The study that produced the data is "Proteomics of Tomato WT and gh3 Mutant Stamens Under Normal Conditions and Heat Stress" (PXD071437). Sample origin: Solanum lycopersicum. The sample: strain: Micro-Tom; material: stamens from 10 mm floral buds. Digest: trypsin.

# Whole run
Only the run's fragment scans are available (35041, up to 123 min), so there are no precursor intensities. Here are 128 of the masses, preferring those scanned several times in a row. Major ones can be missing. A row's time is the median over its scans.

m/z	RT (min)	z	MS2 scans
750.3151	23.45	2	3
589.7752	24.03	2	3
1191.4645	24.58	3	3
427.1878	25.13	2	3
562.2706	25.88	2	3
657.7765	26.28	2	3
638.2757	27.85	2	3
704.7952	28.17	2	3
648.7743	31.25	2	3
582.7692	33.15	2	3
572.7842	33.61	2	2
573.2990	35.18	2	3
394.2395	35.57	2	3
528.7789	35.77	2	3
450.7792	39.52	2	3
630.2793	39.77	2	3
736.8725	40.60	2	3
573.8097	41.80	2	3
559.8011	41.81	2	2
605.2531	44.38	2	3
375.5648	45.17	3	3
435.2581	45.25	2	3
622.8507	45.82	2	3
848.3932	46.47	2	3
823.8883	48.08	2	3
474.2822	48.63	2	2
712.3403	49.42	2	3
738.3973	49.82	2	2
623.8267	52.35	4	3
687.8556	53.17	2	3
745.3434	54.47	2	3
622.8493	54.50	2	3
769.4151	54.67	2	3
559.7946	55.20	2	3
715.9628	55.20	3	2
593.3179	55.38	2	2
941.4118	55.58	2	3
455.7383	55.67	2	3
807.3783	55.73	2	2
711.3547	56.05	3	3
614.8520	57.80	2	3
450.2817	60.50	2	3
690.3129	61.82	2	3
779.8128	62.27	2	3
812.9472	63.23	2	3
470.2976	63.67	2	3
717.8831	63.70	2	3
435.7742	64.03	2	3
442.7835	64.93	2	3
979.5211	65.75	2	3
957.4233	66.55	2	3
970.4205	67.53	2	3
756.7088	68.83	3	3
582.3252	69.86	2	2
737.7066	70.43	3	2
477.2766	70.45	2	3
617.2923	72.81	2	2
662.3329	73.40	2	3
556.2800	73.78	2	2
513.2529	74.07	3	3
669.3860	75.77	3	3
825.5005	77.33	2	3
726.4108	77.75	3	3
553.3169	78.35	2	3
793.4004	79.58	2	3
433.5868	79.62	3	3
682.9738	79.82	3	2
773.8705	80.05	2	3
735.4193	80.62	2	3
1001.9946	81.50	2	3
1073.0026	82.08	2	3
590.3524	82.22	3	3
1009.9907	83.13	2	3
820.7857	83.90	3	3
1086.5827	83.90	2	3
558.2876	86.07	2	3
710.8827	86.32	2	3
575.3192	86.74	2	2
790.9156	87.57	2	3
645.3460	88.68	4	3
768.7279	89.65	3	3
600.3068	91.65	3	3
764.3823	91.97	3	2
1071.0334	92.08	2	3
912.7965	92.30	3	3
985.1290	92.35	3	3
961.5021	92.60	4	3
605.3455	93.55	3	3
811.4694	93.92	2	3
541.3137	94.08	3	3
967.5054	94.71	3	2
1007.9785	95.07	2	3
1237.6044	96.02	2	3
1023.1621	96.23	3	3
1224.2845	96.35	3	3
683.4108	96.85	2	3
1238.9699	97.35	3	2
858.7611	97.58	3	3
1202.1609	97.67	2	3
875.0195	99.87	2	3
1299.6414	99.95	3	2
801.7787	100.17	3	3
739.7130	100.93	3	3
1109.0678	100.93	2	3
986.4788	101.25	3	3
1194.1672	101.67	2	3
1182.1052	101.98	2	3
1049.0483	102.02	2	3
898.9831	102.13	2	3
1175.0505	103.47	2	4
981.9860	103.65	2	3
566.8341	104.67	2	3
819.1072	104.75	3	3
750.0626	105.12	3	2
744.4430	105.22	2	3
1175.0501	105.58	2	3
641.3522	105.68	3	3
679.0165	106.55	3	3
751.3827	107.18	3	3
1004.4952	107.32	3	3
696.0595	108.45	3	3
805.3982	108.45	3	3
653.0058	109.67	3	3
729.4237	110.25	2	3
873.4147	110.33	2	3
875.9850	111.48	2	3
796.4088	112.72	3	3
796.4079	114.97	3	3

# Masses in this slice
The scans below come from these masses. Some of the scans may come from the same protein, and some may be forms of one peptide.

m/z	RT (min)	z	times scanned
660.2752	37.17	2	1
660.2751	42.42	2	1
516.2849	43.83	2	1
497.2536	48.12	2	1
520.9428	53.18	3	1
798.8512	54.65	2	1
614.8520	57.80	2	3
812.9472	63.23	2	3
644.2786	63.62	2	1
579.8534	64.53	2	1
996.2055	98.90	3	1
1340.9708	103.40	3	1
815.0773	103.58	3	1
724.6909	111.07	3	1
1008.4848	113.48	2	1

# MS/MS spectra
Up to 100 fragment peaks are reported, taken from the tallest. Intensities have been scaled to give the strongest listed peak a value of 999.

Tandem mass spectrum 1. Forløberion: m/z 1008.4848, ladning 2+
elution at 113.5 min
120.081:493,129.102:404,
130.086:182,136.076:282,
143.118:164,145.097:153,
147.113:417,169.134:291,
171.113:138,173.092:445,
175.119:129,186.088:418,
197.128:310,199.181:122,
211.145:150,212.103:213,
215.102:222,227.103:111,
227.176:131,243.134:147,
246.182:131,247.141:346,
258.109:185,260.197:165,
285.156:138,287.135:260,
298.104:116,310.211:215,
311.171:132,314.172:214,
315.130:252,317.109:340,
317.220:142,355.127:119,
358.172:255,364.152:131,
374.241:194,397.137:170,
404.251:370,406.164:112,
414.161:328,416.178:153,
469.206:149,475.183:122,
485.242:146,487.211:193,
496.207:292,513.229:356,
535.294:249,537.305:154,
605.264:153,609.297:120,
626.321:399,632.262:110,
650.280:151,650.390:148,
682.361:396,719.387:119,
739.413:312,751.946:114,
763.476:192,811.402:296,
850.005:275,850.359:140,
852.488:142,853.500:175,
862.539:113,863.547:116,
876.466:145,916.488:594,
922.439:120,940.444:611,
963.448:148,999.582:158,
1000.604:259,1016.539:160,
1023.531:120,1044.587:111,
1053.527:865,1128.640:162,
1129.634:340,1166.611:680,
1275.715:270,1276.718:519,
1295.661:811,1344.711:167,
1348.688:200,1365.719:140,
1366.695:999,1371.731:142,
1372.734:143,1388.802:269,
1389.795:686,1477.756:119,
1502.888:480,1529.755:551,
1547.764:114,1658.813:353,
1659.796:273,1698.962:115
Top hit: ATGQEYAELLEEFMSAVK
Probability: 0.99
Annotation: 147.113: y1+, 246.182: y2+, 317.220: y3+, 404.251: y4+, 535.294: y5+, 682.361: y6+, 811.402: y7+, 940.444: y8+, 1053.527: y9+, 1166.611: y10+, 1295.661: y11+, 1366.695: y12+, 1529.755: y13+, 1658.813: y14+, 922.439: y16++, 173.092: b2+, 358.172: b4+, 487.211: b5+, 650.280: b6+, 850.359: b8+, 963.448: b9+, 129.102: y1-H2O+, 130.086: y1-NH3+, 1348.688: y12-H2O+, 212.103: b3-H2O+, 469.206: b5-H2O+, 632.262: b6-H2O+, 145.097: a2+, 287.135: int. TGQ, 314.172: int. AEL, 315.130: int. GQE, 364.152: int. EYA, 406.164: int. EEF, 416.178: int. TGQE, 120.081: imm(F), 136.076: imm(Y)

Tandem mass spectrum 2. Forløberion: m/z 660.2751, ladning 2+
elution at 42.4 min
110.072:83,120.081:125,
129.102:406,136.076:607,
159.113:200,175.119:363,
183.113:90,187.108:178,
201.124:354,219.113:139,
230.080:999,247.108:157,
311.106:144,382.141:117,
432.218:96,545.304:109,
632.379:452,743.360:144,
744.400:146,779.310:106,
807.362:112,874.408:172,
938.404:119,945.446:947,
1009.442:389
Top hit: YM[Oxidation]AMM[Oxidation]DLQER
Probability: 0.95
Annotation: 175.119: y1+, 432.218: y3+, 545.304: y4+, 807.362: y6+, 938.404: y7+, 1009.442: y8+, 311.106: b2+, 382.141: b3+, 874.408: y7-CH4SO+, 945.446: y8-CH4SO+, 247.108: b2-CH4SO+, 136.076: imm(Y)

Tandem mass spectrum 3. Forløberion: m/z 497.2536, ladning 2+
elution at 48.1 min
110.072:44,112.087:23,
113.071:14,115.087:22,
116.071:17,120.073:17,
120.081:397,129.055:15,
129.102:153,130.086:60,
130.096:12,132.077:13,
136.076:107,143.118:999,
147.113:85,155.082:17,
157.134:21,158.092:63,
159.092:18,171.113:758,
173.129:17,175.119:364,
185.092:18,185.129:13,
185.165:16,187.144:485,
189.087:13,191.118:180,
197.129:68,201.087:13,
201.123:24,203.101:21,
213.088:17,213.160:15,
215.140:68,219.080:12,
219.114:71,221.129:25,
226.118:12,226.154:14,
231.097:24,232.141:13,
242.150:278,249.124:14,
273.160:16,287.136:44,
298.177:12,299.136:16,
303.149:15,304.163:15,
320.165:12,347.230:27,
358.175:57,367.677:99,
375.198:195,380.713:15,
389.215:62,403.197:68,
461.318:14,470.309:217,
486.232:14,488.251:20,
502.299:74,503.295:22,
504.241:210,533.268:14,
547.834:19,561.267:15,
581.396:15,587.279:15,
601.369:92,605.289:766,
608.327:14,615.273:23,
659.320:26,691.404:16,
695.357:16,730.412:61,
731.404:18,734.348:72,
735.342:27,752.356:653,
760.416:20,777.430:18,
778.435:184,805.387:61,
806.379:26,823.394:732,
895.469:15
Top hit: GLAFTEAER
Probability: 0.99
Annotation: 175.119: y1+, 304.163: y2+, 375.198: y3+, 504.241: y4+, 605.289: y5+, 303.149: y5++, 752.356: y6+, 823.394: y7+, 171.113: b2+, 242.150: b3+, 389.215: b4+, 158.092: y1-NH3+, 287.136: y2-NH3+, 358.175: y3-NH3+, 486.232: y4-H2O+, 587.279: y5-H2O+, 734.348: y6-H2O+, 367.677: y6-H2O++, 805.387: y7-H2O+, 403.197: y7-H2O++, 143.118: a2+, 488.251: parent-H2O++, 157.134: int. LA-CO, 185.129: int. LA, 191.118: int. AF-CO, 201.087: int. EA, 203.101: int. TE-CO, 213.088: int. TE-H2O, 219.114: int. AF, 221.129: int. FT-CO, 231.097: int. TE, 249.124: int. FT, 112.087: imm(R-NH3), 120.081: imm(F)

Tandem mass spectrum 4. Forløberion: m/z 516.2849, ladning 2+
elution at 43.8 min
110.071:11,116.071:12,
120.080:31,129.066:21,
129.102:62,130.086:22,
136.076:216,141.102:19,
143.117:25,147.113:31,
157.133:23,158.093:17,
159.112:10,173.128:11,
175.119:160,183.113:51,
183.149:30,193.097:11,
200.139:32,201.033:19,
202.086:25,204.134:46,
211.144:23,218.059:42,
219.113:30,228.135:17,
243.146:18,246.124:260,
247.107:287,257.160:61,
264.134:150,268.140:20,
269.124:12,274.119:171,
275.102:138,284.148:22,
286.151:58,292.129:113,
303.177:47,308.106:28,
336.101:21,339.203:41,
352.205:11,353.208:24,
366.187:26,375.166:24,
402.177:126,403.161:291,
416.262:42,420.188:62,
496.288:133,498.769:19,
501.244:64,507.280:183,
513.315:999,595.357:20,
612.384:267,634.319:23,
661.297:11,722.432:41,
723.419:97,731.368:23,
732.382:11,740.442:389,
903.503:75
Top hit: QYQVPLQR
Probability: 0.99
Annotation: 175.119: y1+, 303.177: y2+, 416.262: y3+, 513.315: y4+, 257.160: y4++, 612.384: y5+, 740.442: y6+, 903.503: y7+, 292.129: b2+, 420.188: b3+, 158.093: y1-NH3+, 286.151: y2-NH3+, 496.288: y4-NH3+, 595.357: y5-NH3+, 723.419: y6-NH3+, 274.119: b2-H2O+, 275.102: b2-NH3+, 402.177: b3-H2O+, 403.161: b3-NH3+, 501.244: b4-H2O+, 264.134: a2+, 507.280: parent-H2O++, 183.149: int. PL-CO, 200.139: int. QV-CO, 211.144: int. PL, 228.135: int. QV, 339.203: int. PLQ, 136.076: imm(Y)

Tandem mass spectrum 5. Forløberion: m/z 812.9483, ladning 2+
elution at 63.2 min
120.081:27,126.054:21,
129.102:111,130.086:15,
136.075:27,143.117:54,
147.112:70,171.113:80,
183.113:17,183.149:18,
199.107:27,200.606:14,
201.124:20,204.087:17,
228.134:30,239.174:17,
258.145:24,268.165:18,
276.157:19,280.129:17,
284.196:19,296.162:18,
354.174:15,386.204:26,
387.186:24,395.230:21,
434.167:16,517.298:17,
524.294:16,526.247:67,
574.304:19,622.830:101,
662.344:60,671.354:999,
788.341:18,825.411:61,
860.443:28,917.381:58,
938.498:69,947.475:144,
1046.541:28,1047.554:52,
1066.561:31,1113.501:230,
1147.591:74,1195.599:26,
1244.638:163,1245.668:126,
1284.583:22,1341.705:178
Top hit: GLLPPTVSSQQLQEK
Probability: 0.99
Annotation: 147.112: y1+, 276.157: y2+, 517.298: y4+, 860.443: y7+, 947.475: y8+, 1046.541: y9+, 1147.591: y10+, 574.304: y10++, 1244.638: y11+, 622.830: y11++, 1341.705: y12+, 671.354: y12++, 171.113: b2+, 284.196: b3+, 129.102: y1-H2O+, 130.086: y1-NH3+, 258.145: y2-H2O+, 386.204: y3-H2O+, 387.186: y3-NH3+, 662.344: y12-H2O++, 143.117: a2+, 183.113: int. TV-H2O, 199.107: int. PT, 201.124: int. TV, 296.162: int. PPT, 395.230: int. PPTV

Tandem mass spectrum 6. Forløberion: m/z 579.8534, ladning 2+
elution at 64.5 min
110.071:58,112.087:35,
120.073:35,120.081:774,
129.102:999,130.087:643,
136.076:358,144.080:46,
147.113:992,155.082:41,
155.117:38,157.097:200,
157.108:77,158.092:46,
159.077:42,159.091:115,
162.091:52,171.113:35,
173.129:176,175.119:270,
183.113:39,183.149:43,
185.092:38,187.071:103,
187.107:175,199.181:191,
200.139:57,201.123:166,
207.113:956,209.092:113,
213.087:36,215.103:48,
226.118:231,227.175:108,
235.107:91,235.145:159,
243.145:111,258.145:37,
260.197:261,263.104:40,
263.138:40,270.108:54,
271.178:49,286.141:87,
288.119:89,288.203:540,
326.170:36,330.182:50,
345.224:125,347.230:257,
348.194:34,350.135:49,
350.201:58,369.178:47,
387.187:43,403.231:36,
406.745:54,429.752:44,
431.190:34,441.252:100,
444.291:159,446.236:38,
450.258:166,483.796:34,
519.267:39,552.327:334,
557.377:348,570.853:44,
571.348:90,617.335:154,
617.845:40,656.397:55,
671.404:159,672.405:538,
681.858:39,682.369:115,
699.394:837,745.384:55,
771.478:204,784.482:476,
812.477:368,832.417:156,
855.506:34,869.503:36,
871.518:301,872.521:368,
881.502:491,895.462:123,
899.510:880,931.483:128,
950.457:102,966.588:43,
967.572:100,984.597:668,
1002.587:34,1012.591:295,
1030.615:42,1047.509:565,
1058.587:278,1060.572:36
Top hit: RPQGLFISLK
Probability: 0.99
Annotation: 147.113: y1+, 260.197: y2+, 347.230: y3+, 552.327: b5+, 699.394: b6+, 350.201: b6++, 812.477: b7+, 406.745: b7++, 899.510: b8+, 450.258: b8++, 1012.591: b9+, 129.102: y1-H2O+, 130.087: y1-NH3+, 984.597: y9-H2O+, 682.369: b6-NH3+, 881.502: b8-H2O+, 441.252: b8-H2O++, 671.404: a6+, 784.482: a7+, 871.518: a8+, 570.853: parent-H2O++, 330.182: int. FIS-H2O, 348.194: int. FIS, 112.087: imm(R-NH3), 120.081: imm(F)

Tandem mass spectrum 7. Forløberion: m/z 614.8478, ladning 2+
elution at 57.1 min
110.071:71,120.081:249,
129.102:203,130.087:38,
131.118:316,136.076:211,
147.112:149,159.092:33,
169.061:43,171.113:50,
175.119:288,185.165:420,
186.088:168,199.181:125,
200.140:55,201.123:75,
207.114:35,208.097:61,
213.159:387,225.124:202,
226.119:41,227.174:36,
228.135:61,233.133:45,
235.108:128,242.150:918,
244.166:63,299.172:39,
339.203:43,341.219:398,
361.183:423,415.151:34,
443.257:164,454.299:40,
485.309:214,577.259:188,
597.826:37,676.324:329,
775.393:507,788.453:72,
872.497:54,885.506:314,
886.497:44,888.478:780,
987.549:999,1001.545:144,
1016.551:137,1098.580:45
Top hit: IQVIVVTDGER
Probability: 0.99
Annotation: 175.119: y1+, 361.183: y3+, 577.259: y5+, 676.324: y6+, 775.393: y7+, 888.478: y8+, 987.549: y9+, 242.150: b2+, 341.219: b3+, 454.299: b4+, 1098.580: y10-NH3+, 225.124: b2-NH3+, 185.165: int. VI-CO, 200.140: int. QV-CO, 201.123: int. VT, 213.159: int. VI, 228.135: int. QV

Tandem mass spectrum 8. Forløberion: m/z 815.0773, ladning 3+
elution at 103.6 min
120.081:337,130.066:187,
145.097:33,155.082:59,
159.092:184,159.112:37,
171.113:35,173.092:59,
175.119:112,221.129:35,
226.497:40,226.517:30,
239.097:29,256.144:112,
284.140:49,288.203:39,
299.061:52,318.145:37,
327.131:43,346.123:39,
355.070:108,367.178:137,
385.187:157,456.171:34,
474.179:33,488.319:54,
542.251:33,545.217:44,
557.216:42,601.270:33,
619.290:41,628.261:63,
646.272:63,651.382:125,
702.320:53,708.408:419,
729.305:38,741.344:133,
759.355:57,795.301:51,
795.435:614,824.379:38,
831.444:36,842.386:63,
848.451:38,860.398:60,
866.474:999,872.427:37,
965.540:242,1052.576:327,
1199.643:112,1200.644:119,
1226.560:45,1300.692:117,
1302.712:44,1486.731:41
Top hit: ATEDQTITPWTFSVASGYSLLR
Probability: 0.99
Annotation: 175.119: y1+, 288.203: y2+, 488.319: y4+, 651.382: y5+, 708.408: y6+, 795.435: y7+, 866.474: y8+, 965.540: y9+, 1052.576: y10+, 1199.643: y11+, 1300.692: y12+, 173.092: b2+, 545.217: b5+, 646.272: b6+, 759.355: b7+, 860.398: b8+, 155.082: b2-H2O+, 628.261: b6-H2O+, 741.344: b7-H2O+, 842.386: b8-H2O+, 1226.560: b11-H2O+, 145.097: a2+, 171.113: int. VA, 256.144: int. PW-CO, 284.140: int. PW, 346.123: int. TED, 367.178: int. TPW-H2O, 385.187: int. TPW, 619.290: int. PWTFS, 120.081: imm(F), 159.092: imm(W), 1200.644: y11+ isotope

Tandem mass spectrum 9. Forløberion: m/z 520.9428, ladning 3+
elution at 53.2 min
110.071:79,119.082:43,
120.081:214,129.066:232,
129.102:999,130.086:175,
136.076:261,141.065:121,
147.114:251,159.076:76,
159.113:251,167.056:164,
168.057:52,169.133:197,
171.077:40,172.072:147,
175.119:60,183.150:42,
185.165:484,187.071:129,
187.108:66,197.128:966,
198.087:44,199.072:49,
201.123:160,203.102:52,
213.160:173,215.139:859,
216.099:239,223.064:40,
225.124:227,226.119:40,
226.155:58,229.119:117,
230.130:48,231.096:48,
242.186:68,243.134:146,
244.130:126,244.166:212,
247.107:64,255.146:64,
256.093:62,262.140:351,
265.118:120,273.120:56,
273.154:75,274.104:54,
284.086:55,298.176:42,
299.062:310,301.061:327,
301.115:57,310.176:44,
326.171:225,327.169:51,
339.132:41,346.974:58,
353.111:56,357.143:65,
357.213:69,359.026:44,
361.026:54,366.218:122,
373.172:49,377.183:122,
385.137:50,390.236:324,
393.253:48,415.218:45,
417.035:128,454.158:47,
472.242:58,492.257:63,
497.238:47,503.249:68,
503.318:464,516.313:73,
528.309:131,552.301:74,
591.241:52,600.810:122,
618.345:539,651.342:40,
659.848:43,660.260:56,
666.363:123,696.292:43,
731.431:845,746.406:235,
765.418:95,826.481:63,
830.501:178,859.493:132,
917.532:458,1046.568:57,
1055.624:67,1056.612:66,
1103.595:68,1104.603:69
Top hit: ELTNGESVLDIKDK
Probability: 0.99
Annotation: 147.114: y1+, 262.140: y2+, 390.236: y3+, 503.318: y4+, 618.345: y5+, 731.431: y6+, 366.218: y6++, 830.501: y7+, 917.532: y8+, 1046.568: y9+, 1103.595: y10+, 552.301: y10++, 659.848: y12++, 243.134: b2+, 129.102: y1-H2O+, 130.086: y1-NH3+, 244.130: y2-H2O+, 187.108: y3-NH3++, 357.213: y6-H2O++, 600.810: y11-NH3++, 225.124: b2-H2O+, 326.171: b3-H2O+, 497.238: b5-H2O+, 215.139: a2+, 256.093: int. GES-H2O, 273.120: int. TNG, 274.104: int. GES, 301.115: int. NGE, 373.172: int. GESV, 415.218: int. SVLD, 472.242: int. DIKD, 1104.603: y10+ isotope

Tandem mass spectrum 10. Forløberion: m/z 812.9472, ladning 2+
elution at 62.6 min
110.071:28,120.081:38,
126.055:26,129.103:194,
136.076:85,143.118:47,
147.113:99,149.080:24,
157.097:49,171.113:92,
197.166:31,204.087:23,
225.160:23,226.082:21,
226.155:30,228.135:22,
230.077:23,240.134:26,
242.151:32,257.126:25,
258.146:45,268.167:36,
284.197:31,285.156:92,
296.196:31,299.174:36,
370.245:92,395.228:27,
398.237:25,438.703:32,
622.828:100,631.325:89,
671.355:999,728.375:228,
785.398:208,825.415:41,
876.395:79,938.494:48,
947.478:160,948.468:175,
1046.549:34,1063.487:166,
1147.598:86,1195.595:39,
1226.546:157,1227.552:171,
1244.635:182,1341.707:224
Same precursor as scan 5. The peaks in common include that scan's b3+, y1+, y8+, y9+, y10+, y11++, y12+ and y12++.
Top hit: GLLPPTVSSQQLQEK
Probability: 0.99
Annotation: 147.113: y1+, 947.478: y8+, 1046.549: y9+, 1147.598: y10+, 622.828: y11++, 1341.707: y12+, 671.355: y12++, 171.113: b2+, 284.197: b3+, 129.103: y1-H2O+, 258.146: y2-H2O+, 143.118: a2+, 242.151: int. QL, 257.126: int. QQ, 395.228: int. PPTV
Another precursor seems to contribute: GVAGLYDYGPPGC[Carbamidomethyl]AVK [z=2] - 157.097: b2+, 228.135: b3+, 285.156: b4+, 398.237: b5+, 631.325: y6+, 728.375: y7+, 785.398: y8+, 948.468: y9+, 1063.487: y10+, 1226.546: y11+

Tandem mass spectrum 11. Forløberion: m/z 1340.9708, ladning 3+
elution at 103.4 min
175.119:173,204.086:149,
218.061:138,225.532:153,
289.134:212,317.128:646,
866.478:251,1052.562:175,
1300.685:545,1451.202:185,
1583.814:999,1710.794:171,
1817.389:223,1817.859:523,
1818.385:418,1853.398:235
Compared with scan 8, the neutral mass is about 1577.68 Da heavier. Shared peaks include that scan's y1+, y8+, y10+ and y12+.
Top hit: C[Carbamidomethyl]GVAGGVEDIYGEDRATEDQTITPWTFSVASGYSLLR
Probability: 0.90
Annotation: 175.119: y1+, 866.478: y8+, 1052.562: y10+, 1300.685: y12+, 1583.814: y14+, 1710.794: y30++, 1817.389: y33++, 218.061: b2+, 317.128: b3+, 289.134: a3+

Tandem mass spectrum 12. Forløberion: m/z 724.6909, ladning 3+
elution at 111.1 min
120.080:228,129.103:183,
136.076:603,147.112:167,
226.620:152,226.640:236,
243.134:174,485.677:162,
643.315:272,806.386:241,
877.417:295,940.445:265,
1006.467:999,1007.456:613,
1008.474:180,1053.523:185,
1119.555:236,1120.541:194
Compared with scan 1, the neutral mass is about 156.10 Da heavier. The peaks in common include scan 1's y1+, y8+ and y9+. Shifted by that mass: scan 1's b5+ to 643.315 (b6+ here), b6+ to 806.386 (b7+ here), b8+ to 1006.467 (b9+ here), b9+ to 1119.555 (b10+ here).
Top hit: RATGQEYAELLEEFMSAVK
Probability: 0.90
Annotation: 147.112: y1+, 940.445: y8+, 1053.523: y9+, 1008.474: y18++, 643.315: b6+, 806.386: b7+, 877.417: b8+, 1006.467: b9+, 1119.555: b10+, 129.103: y1-H2O+, 243.134: int. EL, 120.080: imm(F), 136.076: imm(Y)

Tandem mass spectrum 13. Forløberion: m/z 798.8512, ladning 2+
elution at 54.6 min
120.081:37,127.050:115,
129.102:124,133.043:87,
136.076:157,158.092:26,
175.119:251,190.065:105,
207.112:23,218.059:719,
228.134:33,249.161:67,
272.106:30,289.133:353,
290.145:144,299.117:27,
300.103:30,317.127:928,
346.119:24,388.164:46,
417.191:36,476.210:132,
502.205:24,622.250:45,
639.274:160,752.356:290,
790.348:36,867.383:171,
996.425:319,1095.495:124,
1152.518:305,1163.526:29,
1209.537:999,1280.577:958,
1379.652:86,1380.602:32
Against scan 11, the neutral mass is about 2424.20 Da lighter. Shared peaks include that scan's b2+, b3+ and y1+.
Top hit: C[Carbamidomethyl]GVAGGVEDIYGEDR
Probability: 0.99
Annotation: 175.119: y1+, 290.145: y2+, 476.210: y4+, 639.274: y5+, 752.356: y6+, 867.383: y7+, 996.425: y8+, 1095.495: y9+, 1152.518: y10+, 1209.537: y11+, 1280.577: y12+, 1379.652: y13+, 218.059: b2+, 317.127: b3+, 388.164: b4+, 502.205: b6+, 158.092: y1-NH3+, 622.250: y5-NH3+, 299.117: b3-H2O+, 133.043: a1+, 190.065: a2+, 289.133: a3+, 228.134: int. GVA, 136.076: imm(Y)

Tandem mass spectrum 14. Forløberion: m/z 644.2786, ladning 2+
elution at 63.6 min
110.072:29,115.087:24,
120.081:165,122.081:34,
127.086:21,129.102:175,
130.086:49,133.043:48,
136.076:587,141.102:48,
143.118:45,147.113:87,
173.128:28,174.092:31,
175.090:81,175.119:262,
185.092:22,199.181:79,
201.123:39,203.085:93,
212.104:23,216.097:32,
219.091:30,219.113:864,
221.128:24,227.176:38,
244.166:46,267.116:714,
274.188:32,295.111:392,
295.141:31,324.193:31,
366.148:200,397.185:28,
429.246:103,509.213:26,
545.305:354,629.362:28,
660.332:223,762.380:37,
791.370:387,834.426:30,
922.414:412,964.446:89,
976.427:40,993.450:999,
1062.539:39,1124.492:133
Top hit: YMAMMDLQER
Probability: 0.99
Annotation: 175.119: y1+, 545.305: y4+, 660.332: y5+, 791.370: y6+, 922.414: y7+, 993.450: y8+, 1124.492: y9+, 295.111: b2+, 366.148: b3+, 976.427: y8-NH3+, 267.116: a2+, 175.090: int. MA-CO, 203.085: int. MA, 136.076: imm(Y)

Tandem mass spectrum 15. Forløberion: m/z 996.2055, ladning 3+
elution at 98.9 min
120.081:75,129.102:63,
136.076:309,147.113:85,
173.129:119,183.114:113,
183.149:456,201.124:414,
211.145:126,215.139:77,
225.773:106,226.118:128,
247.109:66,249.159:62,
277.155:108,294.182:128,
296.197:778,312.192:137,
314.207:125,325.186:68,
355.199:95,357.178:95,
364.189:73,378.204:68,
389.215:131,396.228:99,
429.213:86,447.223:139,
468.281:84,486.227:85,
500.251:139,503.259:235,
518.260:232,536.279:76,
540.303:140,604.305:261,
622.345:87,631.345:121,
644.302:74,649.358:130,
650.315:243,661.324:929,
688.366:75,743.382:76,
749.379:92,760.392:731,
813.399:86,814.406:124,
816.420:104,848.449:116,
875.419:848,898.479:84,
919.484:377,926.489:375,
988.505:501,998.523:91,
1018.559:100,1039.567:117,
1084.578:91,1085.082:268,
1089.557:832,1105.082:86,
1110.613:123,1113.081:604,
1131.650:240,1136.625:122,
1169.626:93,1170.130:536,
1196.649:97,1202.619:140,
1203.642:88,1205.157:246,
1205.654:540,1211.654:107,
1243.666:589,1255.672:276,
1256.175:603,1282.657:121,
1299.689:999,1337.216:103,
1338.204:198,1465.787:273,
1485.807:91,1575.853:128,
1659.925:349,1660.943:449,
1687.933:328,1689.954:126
Top hit: LSLYTALGGVRPSVC[Carbamidomethyl]LPITIDVGTNNQK
Probability: 0.99
Annotation: 147.113: y1+, 389.215: y3+, 503.259: y4+, 604.305: y5+, 661.324: y6+, 760.392: y7+, 875.419: y8+, 988.505: y9+, 1089.557: y10+, 1202.619: y11+, 1299.689: y12+, 1084.578: y20++, 1113.081: y21++, 1169.626: y22++, 1205.157: y23++, 1255.672: y24++, 1337.216: y25++, 201.124: b2+, 314.207: b3+, 649.358: b6+, 1131.650: b11+, 1687.933: b16+, 129.102: y1-H2O+, 486.227: y4-NH3+, 644.302: y6-NH3+, 743.382: y7-NH3+, 429.213: y8-H2O++, 536.279: y10-H2O++, 1282.657: y12-NH3+, 919.484: y17-H2O++, 1196.649: y23-NH3++, 183.114: b2-H2O+, 296.197: b3-H2O+, 631.345: b6-H2O+, 1211.654: b12-NH3+, 173.129: a2+, 1659.925: a16+, 183.149: int. LP-CO, 211.145: int. LP, 215.139: int. IT, 249.159: int. LY-CO, 277.155: int. LY, 294.182: int. PIT-H2O, 312.192: int. PIT, 364.189: int. SLY, 378.204: int. LYT, 540.303: int. PITID, 136.076: imm(Y), 1205.654: y23++ isotope, 1256.175: y24++ isotope, 1660.943: a16+ isotope

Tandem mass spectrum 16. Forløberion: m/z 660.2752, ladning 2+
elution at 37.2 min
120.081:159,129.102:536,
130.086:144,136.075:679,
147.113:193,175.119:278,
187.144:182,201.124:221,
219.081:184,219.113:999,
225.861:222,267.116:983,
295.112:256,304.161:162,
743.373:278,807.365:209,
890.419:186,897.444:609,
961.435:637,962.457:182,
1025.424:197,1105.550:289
Relative to scan 14, this peptide measures about 31.99 Da heavier. The peaks in common include that scan's b2+ and y1+. Shifted by that mass: that scan's y8+ to 1025.424.
Top hit: YMAM[Oxidation]M[Oxidation]DLQER
Probability: 0.90
Annotation: 175.119: y1+, 304.161: y2+, 807.365: y6+, 1025.424: y8+, 295.112: b2+, 961.435: y8-CH4SO+, 267.116: a2+, 136.075: imm(Y)

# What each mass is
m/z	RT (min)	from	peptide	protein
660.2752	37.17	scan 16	YMAM[Oxidation]M[Oxidation]DLQER	Malic enzyme (A0A3Q7IK00)
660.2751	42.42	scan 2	YM[Oxidation]AMM[Oxidation]DLQER	Malic enzyme (A0A3Q7IK00)
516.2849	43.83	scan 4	QYQVPLQR	Malic enzyme (A0A3Q7IK00)
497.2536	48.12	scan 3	GLAFTEAER	Malic enzyme (A0A3Q7IK00)
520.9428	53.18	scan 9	ELTNGESVLDIKDK	Malic enzyme (A0A3Q7IK00)
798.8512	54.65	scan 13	C[Carbamidomethyl]GVAGGVEDIYGEDR	Malic enzyme (A0A3Q7IK00)
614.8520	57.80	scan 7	IQVIVVTDGER	Malic enzyme (A0A3Q7IK00)
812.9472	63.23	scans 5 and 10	GLLPPTVSSQQLQEK	Malic enzyme (A0A3Q7IK00)
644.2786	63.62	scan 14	YMAMMDLQER	Malic enzyme (A0A3Q7IK00)
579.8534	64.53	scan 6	RPQGLFISLK	Malic enzyme (A0A3Q7IK00)
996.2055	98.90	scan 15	LSLYTALGGVRPSVC[Carbamidomethyl]LPITIDVGTNNQK	Malic enzyme (A0A3Q7IK00)
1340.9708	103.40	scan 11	C[Carbamidomethyl]GVAGGVEDIYGEDRATEDQTITPWTFSVASGYSLLR	Malic enzyme (A0A3Q7IK00)
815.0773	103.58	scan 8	ATEDQTITPWTFSVASGYSLLR	Malic enzyme (A0A3Q7IK00)
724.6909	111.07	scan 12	RATGQEYAELLEEFMSAVK	Malic enzyme (A0A3Q7IK00)
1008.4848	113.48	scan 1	ATGQEYAELLEEFMSAVK	Malic enzyme (A0A3Q7IK00)

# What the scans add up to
- Scans 1, 2, 3, 4, 5, 6, 7, 8, 9, 10, 11, 12, 13, 14, 15 and 16: 13 peptides of Malic enzyme (LOC101249193, A0A3Q7IK00). These scans cover residues 7-57, 64-72, 79-93, 101-118, 156-165, 182-192, 211-238 and 252-270 of its 591 residues.